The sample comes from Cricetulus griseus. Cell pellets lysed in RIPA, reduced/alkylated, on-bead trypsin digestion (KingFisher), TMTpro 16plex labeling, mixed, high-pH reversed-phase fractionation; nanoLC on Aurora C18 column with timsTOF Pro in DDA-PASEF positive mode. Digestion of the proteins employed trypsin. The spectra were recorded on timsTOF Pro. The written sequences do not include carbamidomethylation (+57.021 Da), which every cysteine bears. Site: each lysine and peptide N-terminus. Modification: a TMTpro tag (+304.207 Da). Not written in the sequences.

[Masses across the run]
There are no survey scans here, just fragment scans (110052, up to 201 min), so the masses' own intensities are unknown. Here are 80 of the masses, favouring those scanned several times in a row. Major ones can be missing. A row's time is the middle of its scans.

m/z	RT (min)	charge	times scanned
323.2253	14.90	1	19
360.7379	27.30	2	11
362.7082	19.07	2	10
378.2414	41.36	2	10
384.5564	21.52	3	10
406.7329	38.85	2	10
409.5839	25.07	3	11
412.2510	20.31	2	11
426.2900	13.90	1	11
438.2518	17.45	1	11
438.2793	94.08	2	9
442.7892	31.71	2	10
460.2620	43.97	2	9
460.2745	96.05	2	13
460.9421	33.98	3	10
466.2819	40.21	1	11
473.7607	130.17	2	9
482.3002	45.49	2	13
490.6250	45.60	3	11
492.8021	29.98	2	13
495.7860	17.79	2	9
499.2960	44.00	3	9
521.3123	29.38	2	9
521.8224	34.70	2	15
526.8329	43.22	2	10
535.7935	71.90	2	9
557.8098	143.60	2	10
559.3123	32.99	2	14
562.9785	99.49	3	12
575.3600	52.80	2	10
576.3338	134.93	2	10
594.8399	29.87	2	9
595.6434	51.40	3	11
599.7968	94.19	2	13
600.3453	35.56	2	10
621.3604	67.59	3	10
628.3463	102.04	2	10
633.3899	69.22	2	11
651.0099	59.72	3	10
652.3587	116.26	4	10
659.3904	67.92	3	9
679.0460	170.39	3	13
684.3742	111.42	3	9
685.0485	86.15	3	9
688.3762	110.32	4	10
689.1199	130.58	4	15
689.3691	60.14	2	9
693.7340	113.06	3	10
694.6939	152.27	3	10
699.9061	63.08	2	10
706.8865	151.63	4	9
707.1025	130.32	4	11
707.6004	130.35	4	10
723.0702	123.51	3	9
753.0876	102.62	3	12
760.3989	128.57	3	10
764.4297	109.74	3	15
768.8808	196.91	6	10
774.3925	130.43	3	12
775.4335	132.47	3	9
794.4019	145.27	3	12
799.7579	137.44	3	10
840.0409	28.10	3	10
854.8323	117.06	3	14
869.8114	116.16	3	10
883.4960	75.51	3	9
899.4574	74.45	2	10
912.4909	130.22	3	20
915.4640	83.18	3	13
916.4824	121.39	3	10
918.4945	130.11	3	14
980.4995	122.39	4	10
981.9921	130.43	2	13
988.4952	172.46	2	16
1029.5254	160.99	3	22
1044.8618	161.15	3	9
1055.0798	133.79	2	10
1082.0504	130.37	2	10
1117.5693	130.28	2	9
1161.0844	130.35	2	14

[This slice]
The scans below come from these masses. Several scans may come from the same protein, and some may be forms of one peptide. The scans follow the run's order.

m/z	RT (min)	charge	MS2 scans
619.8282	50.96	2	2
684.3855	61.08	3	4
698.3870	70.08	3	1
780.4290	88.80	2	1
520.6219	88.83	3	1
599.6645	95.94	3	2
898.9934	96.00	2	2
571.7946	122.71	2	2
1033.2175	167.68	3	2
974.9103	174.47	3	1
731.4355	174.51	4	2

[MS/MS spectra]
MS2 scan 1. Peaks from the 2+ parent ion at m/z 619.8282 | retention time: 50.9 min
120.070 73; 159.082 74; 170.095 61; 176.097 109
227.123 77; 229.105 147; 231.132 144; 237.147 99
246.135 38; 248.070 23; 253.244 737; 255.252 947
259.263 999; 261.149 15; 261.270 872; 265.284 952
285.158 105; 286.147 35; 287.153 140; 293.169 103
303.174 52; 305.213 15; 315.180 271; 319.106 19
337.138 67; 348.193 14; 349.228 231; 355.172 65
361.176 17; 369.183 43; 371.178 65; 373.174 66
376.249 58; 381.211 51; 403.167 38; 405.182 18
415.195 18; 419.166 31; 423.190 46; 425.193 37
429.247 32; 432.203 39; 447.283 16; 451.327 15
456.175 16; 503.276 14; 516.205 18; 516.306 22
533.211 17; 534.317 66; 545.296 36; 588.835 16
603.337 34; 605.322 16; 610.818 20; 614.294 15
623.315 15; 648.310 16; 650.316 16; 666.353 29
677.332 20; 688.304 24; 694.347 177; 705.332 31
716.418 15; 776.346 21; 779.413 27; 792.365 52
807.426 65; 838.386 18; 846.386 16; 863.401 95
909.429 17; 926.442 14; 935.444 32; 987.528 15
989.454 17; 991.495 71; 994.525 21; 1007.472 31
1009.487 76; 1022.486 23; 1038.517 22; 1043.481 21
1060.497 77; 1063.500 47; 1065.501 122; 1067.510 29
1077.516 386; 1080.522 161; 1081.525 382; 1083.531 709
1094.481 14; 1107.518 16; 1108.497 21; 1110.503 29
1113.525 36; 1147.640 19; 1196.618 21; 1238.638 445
Potential peptides:
1) AASCLEGAR (0.90)
From: 6-phosphogluconolactonase (Pgls, A0A3L7IEA9)
Annotation:
mz,ion
286.147,y3-NH3
303.174,y3
305.213,intact tag
376.249,b1
415.195,y4-NH3
423.190,y8-H2O²⁺
432.203,y8²⁺
447.283,b2
516.306,b3-H2O
534.317,b3
545.296,y5
610.818,prec-H2O²⁺
666.353,a4
688.304,y6-NH3
694.347,b4
705.332,y6
792.365,y7
807.426,b5
846.386,y8-NH3
863.401,y8
1238.638,prec

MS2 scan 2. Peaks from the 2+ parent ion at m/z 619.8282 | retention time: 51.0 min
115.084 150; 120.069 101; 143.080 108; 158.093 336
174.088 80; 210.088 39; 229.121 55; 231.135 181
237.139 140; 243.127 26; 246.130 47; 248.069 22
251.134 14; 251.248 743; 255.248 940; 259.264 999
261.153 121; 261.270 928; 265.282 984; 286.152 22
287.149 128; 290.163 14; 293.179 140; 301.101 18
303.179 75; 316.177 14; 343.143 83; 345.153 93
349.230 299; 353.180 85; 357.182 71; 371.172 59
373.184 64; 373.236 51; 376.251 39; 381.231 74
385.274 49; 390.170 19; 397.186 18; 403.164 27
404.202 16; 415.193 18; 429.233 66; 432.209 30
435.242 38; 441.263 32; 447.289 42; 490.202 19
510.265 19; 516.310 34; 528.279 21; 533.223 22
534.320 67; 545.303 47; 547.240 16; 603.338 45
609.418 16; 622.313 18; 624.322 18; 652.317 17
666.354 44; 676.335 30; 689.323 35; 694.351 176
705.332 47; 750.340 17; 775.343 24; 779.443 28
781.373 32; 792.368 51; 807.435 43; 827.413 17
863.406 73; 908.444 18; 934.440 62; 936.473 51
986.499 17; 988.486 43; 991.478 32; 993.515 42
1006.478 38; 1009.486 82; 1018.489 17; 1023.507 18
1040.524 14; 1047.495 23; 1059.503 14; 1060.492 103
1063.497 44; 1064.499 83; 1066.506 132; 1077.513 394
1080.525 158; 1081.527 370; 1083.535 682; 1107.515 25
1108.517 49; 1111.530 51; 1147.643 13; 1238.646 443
Same precursor as scan 1 and at about the same time. Recurring here: scan 1's b4, b5, y3, y5, y6, y7, y8 and y8²⁺.
Potential peptides:
1) AASCLEGAR (0.90)
From: 6-phosphogluconolactonase (Pgls, A0A3L7IEA9)
Annotation:
mz,ion
158.093,y1-NH3
286.152,y3-NH3
303.179,y3
376.251,b1
415.193,y4-NH3
432.209,y8²⁺
447.289,b2
516.310,b3-H2O
528.279,y5-NH3
534.320,b3
545.303,y5
666.354,a4
676.335,b4-H2O
694.351,b4
705.332,y6
775.343,y7-NH3
779.443,a5
792.368,y7
807.435,b5
863.406,y8
936.473,b6
1238.646,prec

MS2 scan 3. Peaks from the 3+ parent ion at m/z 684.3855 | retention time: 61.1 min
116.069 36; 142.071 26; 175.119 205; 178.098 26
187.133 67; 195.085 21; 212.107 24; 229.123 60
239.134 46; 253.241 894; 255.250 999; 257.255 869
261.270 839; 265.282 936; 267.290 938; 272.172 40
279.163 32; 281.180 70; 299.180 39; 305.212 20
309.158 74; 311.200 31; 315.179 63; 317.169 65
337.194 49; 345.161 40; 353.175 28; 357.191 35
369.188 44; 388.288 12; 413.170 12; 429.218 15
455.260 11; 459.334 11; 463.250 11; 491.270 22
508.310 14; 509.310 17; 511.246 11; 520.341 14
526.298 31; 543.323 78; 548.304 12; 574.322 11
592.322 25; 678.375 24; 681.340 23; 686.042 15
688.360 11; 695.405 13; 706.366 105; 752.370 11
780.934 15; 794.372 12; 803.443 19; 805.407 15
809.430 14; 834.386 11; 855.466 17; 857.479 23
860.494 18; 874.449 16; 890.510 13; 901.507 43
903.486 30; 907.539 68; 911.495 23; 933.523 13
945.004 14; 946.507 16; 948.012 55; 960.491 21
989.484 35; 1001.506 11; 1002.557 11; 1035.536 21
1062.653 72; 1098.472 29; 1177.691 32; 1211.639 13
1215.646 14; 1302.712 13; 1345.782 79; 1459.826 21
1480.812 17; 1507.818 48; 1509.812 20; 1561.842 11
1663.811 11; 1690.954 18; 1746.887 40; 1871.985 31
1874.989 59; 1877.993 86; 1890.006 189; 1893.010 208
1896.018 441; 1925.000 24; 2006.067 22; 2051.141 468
Potential peptides:
1) GETNPADSKPGTIR (0.85)
2) none of these (0.15)
From: Nucleoside diphosphate kinase (LOC100765627, G3HBD3)
Annotation:
mz,ion
175.119,y1
305.212,intact tag
491.270,b2
526.298,y5-NH3
543.323,y5
574.322,b3-H2O
592.322,b3
678.375,prec-H2O³⁺
688.360,b4-H2O
706.366,b4
780.934,y12²⁺
803.443,b10²⁺
874.449,b6
989.484,b7
1062.653,y7
1177.691,y8
1345.782,y10
1459.826,y11
1746.887,b12-NH3
2051.141,prec

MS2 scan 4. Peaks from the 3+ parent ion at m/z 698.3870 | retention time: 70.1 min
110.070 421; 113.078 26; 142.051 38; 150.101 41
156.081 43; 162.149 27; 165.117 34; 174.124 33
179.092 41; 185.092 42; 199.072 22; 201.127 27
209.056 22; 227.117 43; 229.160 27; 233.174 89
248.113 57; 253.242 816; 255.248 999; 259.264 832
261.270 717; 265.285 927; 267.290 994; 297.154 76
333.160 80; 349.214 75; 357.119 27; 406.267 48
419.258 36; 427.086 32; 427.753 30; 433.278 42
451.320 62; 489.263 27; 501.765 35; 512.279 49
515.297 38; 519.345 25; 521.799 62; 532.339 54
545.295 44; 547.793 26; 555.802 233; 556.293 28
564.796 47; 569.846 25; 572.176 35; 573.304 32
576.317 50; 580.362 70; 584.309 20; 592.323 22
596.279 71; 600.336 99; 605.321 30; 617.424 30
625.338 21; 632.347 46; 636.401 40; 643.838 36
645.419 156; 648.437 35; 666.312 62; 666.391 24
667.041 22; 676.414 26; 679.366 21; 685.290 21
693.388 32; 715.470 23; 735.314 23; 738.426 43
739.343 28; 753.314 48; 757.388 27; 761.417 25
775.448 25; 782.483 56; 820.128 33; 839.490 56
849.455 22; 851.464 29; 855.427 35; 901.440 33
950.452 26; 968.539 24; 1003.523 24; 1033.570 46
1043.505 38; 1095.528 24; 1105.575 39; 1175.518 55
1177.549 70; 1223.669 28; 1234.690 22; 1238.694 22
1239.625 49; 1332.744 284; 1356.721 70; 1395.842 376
Potential peptides:
1) NIIHGSDSVQSAEK (0.90)
From: Nucleoside diphosphate kinase (LOC100765627, G3HBD3)
Annotation:
mz,ion
110.070,immonium H
419.258,b1
451.320,y1
512.279,b7-H2O²⁺
532.339,b2
555.802,b8-H2O²⁺
556.293,b8-NH3²⁺
564.796,b8²⁺
580.362,y2
584.309,y8²⁺
605.321,b9-H2O²⁺
617.424,a3
645.419,b3
738.426,y4
757.388,b12²⁺
782.483,b4
839.490,b5
849.455,y5-NH3

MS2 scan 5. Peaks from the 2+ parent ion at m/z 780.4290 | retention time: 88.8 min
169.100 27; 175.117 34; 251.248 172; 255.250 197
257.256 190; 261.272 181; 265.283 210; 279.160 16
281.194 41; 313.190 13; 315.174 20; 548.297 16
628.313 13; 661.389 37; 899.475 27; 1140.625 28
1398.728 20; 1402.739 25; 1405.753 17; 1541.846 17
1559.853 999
Potential peptides:
1) DGALPATMVQPR (0.90)
From: 6-phosphogluconolactonase (Pgls, A0A3L7IEA9)
Annotation:
mz,ion
175.117,y1
548.297,b3
661.389,b4
899.475,y8
1140.625,y11
1559.853,prec

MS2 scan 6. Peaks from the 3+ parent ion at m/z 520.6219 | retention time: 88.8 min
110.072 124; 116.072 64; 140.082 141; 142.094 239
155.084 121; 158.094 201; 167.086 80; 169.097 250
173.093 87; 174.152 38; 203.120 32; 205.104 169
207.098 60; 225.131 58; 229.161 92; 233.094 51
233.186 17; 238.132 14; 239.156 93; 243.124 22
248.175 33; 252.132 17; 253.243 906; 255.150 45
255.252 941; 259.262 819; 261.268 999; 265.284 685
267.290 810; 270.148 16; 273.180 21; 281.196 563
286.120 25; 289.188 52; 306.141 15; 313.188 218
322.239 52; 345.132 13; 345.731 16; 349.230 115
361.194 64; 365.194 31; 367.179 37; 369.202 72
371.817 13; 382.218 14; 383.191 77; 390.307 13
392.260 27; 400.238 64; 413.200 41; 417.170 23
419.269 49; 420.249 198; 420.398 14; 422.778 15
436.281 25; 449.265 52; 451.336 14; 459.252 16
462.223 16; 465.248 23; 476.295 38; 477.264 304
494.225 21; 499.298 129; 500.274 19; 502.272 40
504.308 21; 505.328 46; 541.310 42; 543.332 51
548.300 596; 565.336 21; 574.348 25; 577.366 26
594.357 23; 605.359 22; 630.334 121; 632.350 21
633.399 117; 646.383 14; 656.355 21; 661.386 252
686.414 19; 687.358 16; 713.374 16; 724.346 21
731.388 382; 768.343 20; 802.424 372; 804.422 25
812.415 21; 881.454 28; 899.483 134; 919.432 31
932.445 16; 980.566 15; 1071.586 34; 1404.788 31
The same neutral mass as scan 5, at another charge and at about the same time. Recurring here: that scan's b3, b4 and y8.
Potential peptides:
1) DGALPATMVQPR (0.99)
From: 6-phosphogluconolactonase (Pgls, A0A3L7IEA9)
Annotation:
mz,ion
158.094,y1-NH3
255.150,y2-NH3
382.218,y3-H2O
400.238,y3
420.249,b1
449.265,a2
459.252,b2-H2O
477.264,b2
499.298,y4
548.300,b3
630.334,y5
661.386,b4
713.374,y6-H2O
731.388,y6
802.424,y7
881.454,y8-H2O
899.483,y8

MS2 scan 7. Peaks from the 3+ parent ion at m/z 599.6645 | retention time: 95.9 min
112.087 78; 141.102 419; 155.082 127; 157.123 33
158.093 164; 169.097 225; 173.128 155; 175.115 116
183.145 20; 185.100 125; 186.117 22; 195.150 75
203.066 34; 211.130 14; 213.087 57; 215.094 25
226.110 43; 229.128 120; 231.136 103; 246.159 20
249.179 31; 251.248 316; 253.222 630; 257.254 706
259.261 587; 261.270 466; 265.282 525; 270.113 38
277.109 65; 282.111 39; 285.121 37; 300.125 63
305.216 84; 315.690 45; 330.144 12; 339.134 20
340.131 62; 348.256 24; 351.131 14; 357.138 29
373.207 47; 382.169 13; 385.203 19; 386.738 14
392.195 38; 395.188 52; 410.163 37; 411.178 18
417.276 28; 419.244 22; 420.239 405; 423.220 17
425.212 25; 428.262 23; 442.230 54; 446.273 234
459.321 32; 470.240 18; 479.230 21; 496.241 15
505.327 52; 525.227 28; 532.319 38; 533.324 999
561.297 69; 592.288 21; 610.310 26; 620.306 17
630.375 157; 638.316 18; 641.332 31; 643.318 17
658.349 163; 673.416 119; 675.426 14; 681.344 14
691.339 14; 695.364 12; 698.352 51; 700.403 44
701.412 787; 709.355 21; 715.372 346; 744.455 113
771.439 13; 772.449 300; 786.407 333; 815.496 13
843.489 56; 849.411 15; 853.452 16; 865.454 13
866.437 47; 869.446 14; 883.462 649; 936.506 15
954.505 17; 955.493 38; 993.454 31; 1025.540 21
Potential peptides:
1) DLPAAAAPAGPDSLAR (0.99)
From: 6-phosphogluconolactonase (Pgls, A0A3L7IEA9)
Annotation:
mz,ion
112.087,immonium R-NH3
141.102,internal-PA-CO
155.082,internal-GP
158.093,y1-NH3
169.097,internal-PA
203.066,internal-DS
213.087,internal-PD
229.128,y2-NH3
246.159,y2
305.216,intact tag
357.138,internal-GPDS
420.239,b1
428.262,y4-H2O
442.230,y9²⁺
446.273,y4
505.327,a2
525.227,internal-PAGPDS
533.324,b2
561.297,y5
630.375,b3
658.349,y6
673.416,a4
698.352,y7-NH3
701.412,b4
715.372,y7
744.455,a5
772.449,b5
786.407,y8
815.496,a6
843.489,b6
865.454,y9-H2O
866.437,y9-NH3
883.462,y9
954.505,y10
1025.540,y11

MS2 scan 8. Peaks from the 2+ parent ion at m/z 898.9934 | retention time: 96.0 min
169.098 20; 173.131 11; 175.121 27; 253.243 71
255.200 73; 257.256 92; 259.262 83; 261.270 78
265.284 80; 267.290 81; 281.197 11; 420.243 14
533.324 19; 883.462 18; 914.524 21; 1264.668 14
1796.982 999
Same neutral mass as scan 7, at another charge and at about the same time. The peaks in common include that scan's b1, b2 and y9.
Potential peptides:
1) DLPAAAAPAGPDSLAR (0.90)
From: 6-phosphogluconolactonase (Pgls, A0A3L7IEA9)
Annotation:
mz,ion
175.121,y1
420.243,b1
533.324,b2
883.462,y9
914.524,b7
1264.668,y14
1796.982,prec

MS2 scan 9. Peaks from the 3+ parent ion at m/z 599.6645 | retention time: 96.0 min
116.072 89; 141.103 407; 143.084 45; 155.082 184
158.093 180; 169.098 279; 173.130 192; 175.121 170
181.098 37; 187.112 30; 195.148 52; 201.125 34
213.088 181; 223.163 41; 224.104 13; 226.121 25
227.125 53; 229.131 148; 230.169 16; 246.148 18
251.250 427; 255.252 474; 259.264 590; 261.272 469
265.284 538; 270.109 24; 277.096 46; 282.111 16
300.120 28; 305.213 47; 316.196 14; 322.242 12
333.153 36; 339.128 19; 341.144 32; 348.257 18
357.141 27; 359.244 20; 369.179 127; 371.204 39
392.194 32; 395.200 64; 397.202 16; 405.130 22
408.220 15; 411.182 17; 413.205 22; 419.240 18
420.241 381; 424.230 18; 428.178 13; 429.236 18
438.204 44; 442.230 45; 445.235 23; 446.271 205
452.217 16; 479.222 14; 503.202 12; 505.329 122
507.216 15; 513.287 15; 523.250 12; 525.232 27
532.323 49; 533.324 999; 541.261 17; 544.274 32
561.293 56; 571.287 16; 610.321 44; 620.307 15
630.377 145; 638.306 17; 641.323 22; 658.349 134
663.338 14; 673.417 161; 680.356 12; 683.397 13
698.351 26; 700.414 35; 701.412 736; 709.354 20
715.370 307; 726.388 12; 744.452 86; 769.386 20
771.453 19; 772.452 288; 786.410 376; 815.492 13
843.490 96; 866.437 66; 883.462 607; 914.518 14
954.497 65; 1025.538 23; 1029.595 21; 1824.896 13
Same precursor as scan 7 and at about the same time. Shared peaks include scan 7's y5, y6, y7, y8, y9, y9²⁺, y10 and y11.
Potential peptides:
1) DLPAAAAPAGPDSLAR (0.99)
From: 6-phosphogluconolactonase (Pgls, A0A3L7IEA9)
Annotation:
mz,ion
141.103,internal-PA-CO
155.082,internal-GP
158.093,y1-NH3
169.098,internal-PA
173.130,internal-SL-CO
175.121,y1
201.125,internal-SL
213.088,internal-PD
229.131,y2-NH3
270.109,internal-GPD
300.120,internal-PDS
305.213,intact tag
341.144,internal-AGPD
357.141,internal-GPDS
359.244,y3
413.205,internal-PDSL
420.241,b1
442.230,y9²⁺
446.271,y4
505.329,a2
525.232,internal-PAGPDS
533.324,b2
544.274,y5-NH3
561.293,y5
630.377,b3
641.323,y6-NH3
658.349,y6
673.417,a4
683.397,b4-H2O
698.351,y7-NH3
701.412,b4
715.370,y7
744.452,a5
769.386,y8-NH3
772.452,b5
786.410,y8
815.492,a6
843.490,b6
866.437,y9-NH3
883.462,y9
914.518,b7
954.497,y10
1025.538,y11

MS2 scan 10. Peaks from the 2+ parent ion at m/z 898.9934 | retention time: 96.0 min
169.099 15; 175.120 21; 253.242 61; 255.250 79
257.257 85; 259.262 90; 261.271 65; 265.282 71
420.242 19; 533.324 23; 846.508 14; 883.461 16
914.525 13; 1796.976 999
Same precursor as scan 8 and at about the same time. Recurring here: that scan's b1, b2, b7, y1 and y9.
Potential peptides:
1) DLPAAAAPAGPDSLAR (0.90)
From: 6-phosphogluconolactonase (Pgls, A0A3L7IEA9)
Annotation:
mz,ion
175.120,y1
420.242,b1
533.324,b2
883.461,y9
914.525,b7
1796.976,prec

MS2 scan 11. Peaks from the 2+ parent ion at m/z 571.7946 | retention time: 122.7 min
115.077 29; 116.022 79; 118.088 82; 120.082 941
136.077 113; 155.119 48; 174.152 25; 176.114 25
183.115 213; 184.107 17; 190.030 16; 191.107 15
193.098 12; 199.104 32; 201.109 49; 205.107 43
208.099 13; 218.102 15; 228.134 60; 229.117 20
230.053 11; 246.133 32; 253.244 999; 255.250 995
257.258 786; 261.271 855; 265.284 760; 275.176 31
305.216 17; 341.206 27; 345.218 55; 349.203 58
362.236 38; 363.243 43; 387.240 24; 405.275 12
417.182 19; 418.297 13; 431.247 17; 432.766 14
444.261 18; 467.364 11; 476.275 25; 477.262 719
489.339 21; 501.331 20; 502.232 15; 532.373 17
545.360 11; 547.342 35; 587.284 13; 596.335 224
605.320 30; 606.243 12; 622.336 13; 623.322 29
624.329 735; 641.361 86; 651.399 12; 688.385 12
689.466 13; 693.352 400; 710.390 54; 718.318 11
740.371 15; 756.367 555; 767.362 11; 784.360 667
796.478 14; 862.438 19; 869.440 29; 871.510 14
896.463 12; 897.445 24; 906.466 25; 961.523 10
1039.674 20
Potential peptides:
1) GDFCIQV (0.95)
From: Nucleoside diphosphate kinase (LOC100765627, G3HBD3)
Annotation:
mz,ion
118.088,y1
120.082,immonium F
228.134,y2-H2O
229.117,y2-NH3
305.216,intact tag
362.236,b1
477.262,b2
502.232,y4-NH3
596.335,a3
624.329,b3
756.367,a4
784.360,b4
897.445,b5

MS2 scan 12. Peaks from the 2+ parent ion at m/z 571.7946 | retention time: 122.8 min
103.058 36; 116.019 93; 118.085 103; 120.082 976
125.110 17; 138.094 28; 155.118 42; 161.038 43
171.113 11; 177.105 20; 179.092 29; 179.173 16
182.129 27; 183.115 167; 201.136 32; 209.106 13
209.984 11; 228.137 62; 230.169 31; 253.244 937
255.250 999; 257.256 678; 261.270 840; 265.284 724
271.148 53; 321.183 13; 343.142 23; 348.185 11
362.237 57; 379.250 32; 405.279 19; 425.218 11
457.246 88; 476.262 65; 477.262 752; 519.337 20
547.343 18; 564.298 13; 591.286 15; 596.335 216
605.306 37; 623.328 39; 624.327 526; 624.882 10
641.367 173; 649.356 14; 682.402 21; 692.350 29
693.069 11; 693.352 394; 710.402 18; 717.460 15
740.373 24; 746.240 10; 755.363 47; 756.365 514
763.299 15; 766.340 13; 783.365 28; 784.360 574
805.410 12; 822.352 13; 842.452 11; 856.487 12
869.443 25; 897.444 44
Same precursor as scan 11 and at about the same time. The peaks in common include that scan's b1, b2, b3, b4, b5 and y1.
Potential peptides:
1) GDFCIQV (0.95)
From: Nucleoside diphosphate kinase (LOC100765627, G3HBD3)
Annotation:
mz,ion
118.085,y1
120.082,immonium F
362.237,b1
477.262,b2
596.335,a3
624.327,b3
756.365,a4
766.340,b4-H2O
784.360,b4
869.443,a5
897.444,b5

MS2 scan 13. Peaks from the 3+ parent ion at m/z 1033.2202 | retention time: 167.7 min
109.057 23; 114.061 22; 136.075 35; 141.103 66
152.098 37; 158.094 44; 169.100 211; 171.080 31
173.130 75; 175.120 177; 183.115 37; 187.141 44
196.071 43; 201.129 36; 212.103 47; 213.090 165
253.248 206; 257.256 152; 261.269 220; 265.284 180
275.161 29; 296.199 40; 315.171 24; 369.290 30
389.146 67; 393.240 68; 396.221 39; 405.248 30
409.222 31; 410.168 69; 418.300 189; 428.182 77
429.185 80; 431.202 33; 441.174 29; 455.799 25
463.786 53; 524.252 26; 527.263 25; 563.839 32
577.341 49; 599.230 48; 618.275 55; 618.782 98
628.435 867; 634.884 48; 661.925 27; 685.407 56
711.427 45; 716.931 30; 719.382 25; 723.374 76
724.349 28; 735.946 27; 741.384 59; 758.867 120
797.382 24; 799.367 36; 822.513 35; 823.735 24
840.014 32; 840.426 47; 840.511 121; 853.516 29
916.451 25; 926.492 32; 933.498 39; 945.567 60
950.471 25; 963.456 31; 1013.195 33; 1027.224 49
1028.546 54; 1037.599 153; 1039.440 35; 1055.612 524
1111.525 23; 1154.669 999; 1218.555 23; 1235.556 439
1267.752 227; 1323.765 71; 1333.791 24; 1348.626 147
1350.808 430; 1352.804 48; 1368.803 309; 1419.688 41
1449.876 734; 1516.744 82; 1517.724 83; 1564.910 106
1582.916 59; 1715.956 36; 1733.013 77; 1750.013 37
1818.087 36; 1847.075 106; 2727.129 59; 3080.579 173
Potential peptides:
1) LPIPDSQVLTVNPALPVEDAAEDYAR (0.99)
From: 6-phosphogluconolactonase (Pgls, A0A3L7IEA9)
Annotation:
mz,ion
136.075,immonium Y
158.094,y1-NH3
175.120,y1
212.103,internal-NP
409.222,y3
418.300,b1
428.182,internal-PDSQ
524.252,y4
618.275,y11²⁺
628.435,b3
758.867,y14²⁺
822.513,b5-H2O
840.511,b5
1027.224,prec-H2O³⁺
1037.599,b7-H2O
1039.440,y9
1055.612,b7
1154.669,b8
1235.556,y11
1267.752,b9
1348.626,y12
1350.808,b10-H2O
1368.803,b10
1419.688,y13
1449.876,b11-H2O
1516.744,y14
1564.910,b12-NH3
1733.013,b14-NH3
1750.013,b14

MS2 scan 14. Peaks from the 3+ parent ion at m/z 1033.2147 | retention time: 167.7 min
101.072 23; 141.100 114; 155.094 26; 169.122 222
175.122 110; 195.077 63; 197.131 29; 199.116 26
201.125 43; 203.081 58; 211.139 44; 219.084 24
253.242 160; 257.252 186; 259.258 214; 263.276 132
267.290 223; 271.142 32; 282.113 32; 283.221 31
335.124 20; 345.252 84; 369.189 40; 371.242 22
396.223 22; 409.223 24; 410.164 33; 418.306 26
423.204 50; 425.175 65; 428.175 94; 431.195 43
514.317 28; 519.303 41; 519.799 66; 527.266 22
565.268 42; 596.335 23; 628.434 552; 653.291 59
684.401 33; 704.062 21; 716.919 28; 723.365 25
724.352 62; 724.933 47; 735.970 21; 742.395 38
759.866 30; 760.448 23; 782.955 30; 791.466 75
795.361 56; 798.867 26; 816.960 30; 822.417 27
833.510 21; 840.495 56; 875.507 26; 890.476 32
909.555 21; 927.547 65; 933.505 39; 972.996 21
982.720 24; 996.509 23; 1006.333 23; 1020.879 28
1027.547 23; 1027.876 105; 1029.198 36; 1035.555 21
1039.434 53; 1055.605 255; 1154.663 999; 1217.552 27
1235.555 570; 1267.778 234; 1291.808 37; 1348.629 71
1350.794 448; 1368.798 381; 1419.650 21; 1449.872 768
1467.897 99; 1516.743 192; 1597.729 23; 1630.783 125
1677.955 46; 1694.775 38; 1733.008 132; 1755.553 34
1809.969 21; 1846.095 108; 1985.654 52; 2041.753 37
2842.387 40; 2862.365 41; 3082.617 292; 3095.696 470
Same precursor as scan 13 and at about the same time. Recurring here: scan 13's b9, b10, y1, y3, y9, y11, y12 and y14.
Potential peptides:
1) LPIPDSQVLTVNPALPVEDAAEDYAR (0.99)
From: 6-phosphogluconolactonase (Pgls, A0A3L7IEA9)
Annotation:
mz,ion
101.072,immonium Q
175.122,y1
201.125,internal-TV
396.223,internal-NPAL
409.223,y3
418.306,b1
428.175,internal-PDSQ
628.434,b3
653.291,y5
795.361,y7
927.547,b6
1027.547,prec-NH3³⁺
1039.434,y9
1055.605,b7
1154.663,b8
1217.552,y11-H2O
1235.555,y11
1267.778,b9
1348.629,y12
1350.794,b10-H2O
1368.798,b10
1419.650,y13
1449.872,b11-H2O
1467.897,b11
1516.743,y14
1630.783,y15
1733.008,b14-NH3
1846.095,b15-NH3

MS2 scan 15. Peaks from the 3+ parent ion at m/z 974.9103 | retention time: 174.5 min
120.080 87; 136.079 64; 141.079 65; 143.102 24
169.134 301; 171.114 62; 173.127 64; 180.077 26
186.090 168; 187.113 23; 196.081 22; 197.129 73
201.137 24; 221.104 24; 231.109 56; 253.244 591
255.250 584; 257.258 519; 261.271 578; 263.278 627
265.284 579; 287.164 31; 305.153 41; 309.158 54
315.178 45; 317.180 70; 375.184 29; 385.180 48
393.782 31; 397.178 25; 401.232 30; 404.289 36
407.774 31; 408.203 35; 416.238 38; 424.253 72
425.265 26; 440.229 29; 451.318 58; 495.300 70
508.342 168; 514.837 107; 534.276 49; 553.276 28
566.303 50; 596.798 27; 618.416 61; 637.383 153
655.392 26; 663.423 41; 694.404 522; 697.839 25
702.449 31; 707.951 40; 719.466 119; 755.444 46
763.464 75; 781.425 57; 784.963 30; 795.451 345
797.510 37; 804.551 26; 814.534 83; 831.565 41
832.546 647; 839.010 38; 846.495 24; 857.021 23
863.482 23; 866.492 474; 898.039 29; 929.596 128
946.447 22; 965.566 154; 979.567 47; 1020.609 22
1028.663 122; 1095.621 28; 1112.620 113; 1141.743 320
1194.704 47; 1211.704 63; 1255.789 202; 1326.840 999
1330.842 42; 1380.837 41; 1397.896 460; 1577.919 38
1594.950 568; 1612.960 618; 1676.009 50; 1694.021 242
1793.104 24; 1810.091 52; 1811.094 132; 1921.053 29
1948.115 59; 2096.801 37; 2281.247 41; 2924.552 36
Potential peptides:
1) VTLTLPVLNAAQSVVFVATGEGK (0.99)
From: 6-phosphogluconolactonase (Pgls, A0A3L7IEA9)
Annotation:
mz,ion
120.080,immonium F
169.134,internal-PV-CO
171.114,internal-VA
197.129,internal-PV
385.180,internal-NAAQ
404.289,b1
424.253,internal-PVLN
451.318,y1
508.342,y2
618.416,b3
637.383,y3
694.404,y4
719.466,b4
795.451,y5
804.551,a5
814.534,b5-H2O
832.546,b5
866.492,y6
929.596,b6
965.566,y7
1028.663,b7
1095.621,y8-NH3
1112.620,y8
1141.743,b8
1211.704,y9
1255.789,b9
1326.840,b10
1380.837,b11-NH3
1397.896,b11
1594.950,b13-H2O
1612.960,b13
1694.021,b14-H2O
1793.104,b15-H2O
1811.094,b15

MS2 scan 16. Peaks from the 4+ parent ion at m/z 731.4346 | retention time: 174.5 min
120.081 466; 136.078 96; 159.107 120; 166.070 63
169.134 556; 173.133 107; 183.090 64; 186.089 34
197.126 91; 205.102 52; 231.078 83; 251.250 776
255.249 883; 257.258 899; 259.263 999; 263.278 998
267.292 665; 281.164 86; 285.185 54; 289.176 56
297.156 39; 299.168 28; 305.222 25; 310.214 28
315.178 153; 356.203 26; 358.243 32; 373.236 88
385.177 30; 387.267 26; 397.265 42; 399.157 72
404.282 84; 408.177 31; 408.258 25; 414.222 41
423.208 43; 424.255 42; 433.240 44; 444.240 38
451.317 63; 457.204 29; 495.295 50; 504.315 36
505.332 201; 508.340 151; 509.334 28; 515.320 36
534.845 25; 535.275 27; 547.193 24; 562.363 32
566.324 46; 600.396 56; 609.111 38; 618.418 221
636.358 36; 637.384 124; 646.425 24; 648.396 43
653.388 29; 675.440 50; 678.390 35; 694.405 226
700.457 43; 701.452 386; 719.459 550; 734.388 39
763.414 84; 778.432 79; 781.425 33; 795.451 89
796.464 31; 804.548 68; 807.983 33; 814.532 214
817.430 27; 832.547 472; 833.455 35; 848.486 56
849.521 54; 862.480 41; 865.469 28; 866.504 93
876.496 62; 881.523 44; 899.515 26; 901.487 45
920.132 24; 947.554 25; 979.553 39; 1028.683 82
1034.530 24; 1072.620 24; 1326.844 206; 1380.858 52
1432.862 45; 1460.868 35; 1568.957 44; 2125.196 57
The same neutral mass as scan 15, in a different charge state and at about the same time. The peaks in common include scan 15's b7, b10, y1, y2, y3, y4, y5 and y6.
Potential peptides:
1) VTLTLPVLNAAQSVVFVATGEGK (0.99)
From: 6-phosphogluconolactonase (Pgls, A0A3L7IEA9)
Annotation:
mz,ion
120.081,immonium F
310.214,internal-LPV
404.282,b1
424.255,internal-PVLN
451.317,y1
495.295,internal-PVLNA
505.332,b2
508.340,y2
600.396,b3-H2O
618.418,b3
637.384,y3
694.405,y4
701.452,b4-H2O
719.459,b4
778.432,y5-NH3
795.451,y5
804.548,a5
814.532,b5-H2O
832.547,b5
848.486,y6-H2O
866.504,y6
947.554,y7-H2O
1028.683,b7
1326.844,b10
1380.858,b11-NH3

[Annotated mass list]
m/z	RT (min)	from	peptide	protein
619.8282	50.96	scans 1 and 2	AASCLEGAR	Pgls
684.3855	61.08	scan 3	GETNPADSKPGTIR	Nucleoside diphosphate kinase (G3HBD3)
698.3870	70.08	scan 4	NIIHGSDSVQSAEK	Nucleoside diphosphate kinase (G3HBD3)
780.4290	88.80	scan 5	DGALPATMVQPR	Pgls
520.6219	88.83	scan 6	DGALPATMVQPR	Pgls
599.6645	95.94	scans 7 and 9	DLPAAAAPAGPDSLAR	Pgls
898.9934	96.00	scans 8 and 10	DLPAAAAPAGPDSLAR	Pgls
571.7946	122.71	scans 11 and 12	GDFCIQV	Nucleoside diphosphate kinase (G3HBD3)
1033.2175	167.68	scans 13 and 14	LPIPDSQVLTVNPALPVEDAAEDYAR	Pgls
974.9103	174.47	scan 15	VTLTLPVLNAAQSVVFVATGEGK	Pgls
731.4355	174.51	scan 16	VTLTLPVLNAAQSVVFVATGEGK	Pgls

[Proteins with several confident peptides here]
- Scans 1, 2, 5, 6, 7, 8, 9, 10, 13, 14, 15 and 16: 5 peptides of 6-phosphogluconolactonase (Pgls, A0A3L7IEA9). These scans cover residues 30-38, 57-72, 103-128, 186-208 and 220-231 of its 257 residues.
- Scans 3, 4, 11 and 12: 3 peptides of Nucleoside diphosphate kinase (LOC100765627, G3HBD3). These scans cover residues 92-112 and 115-128 of its 152 residues.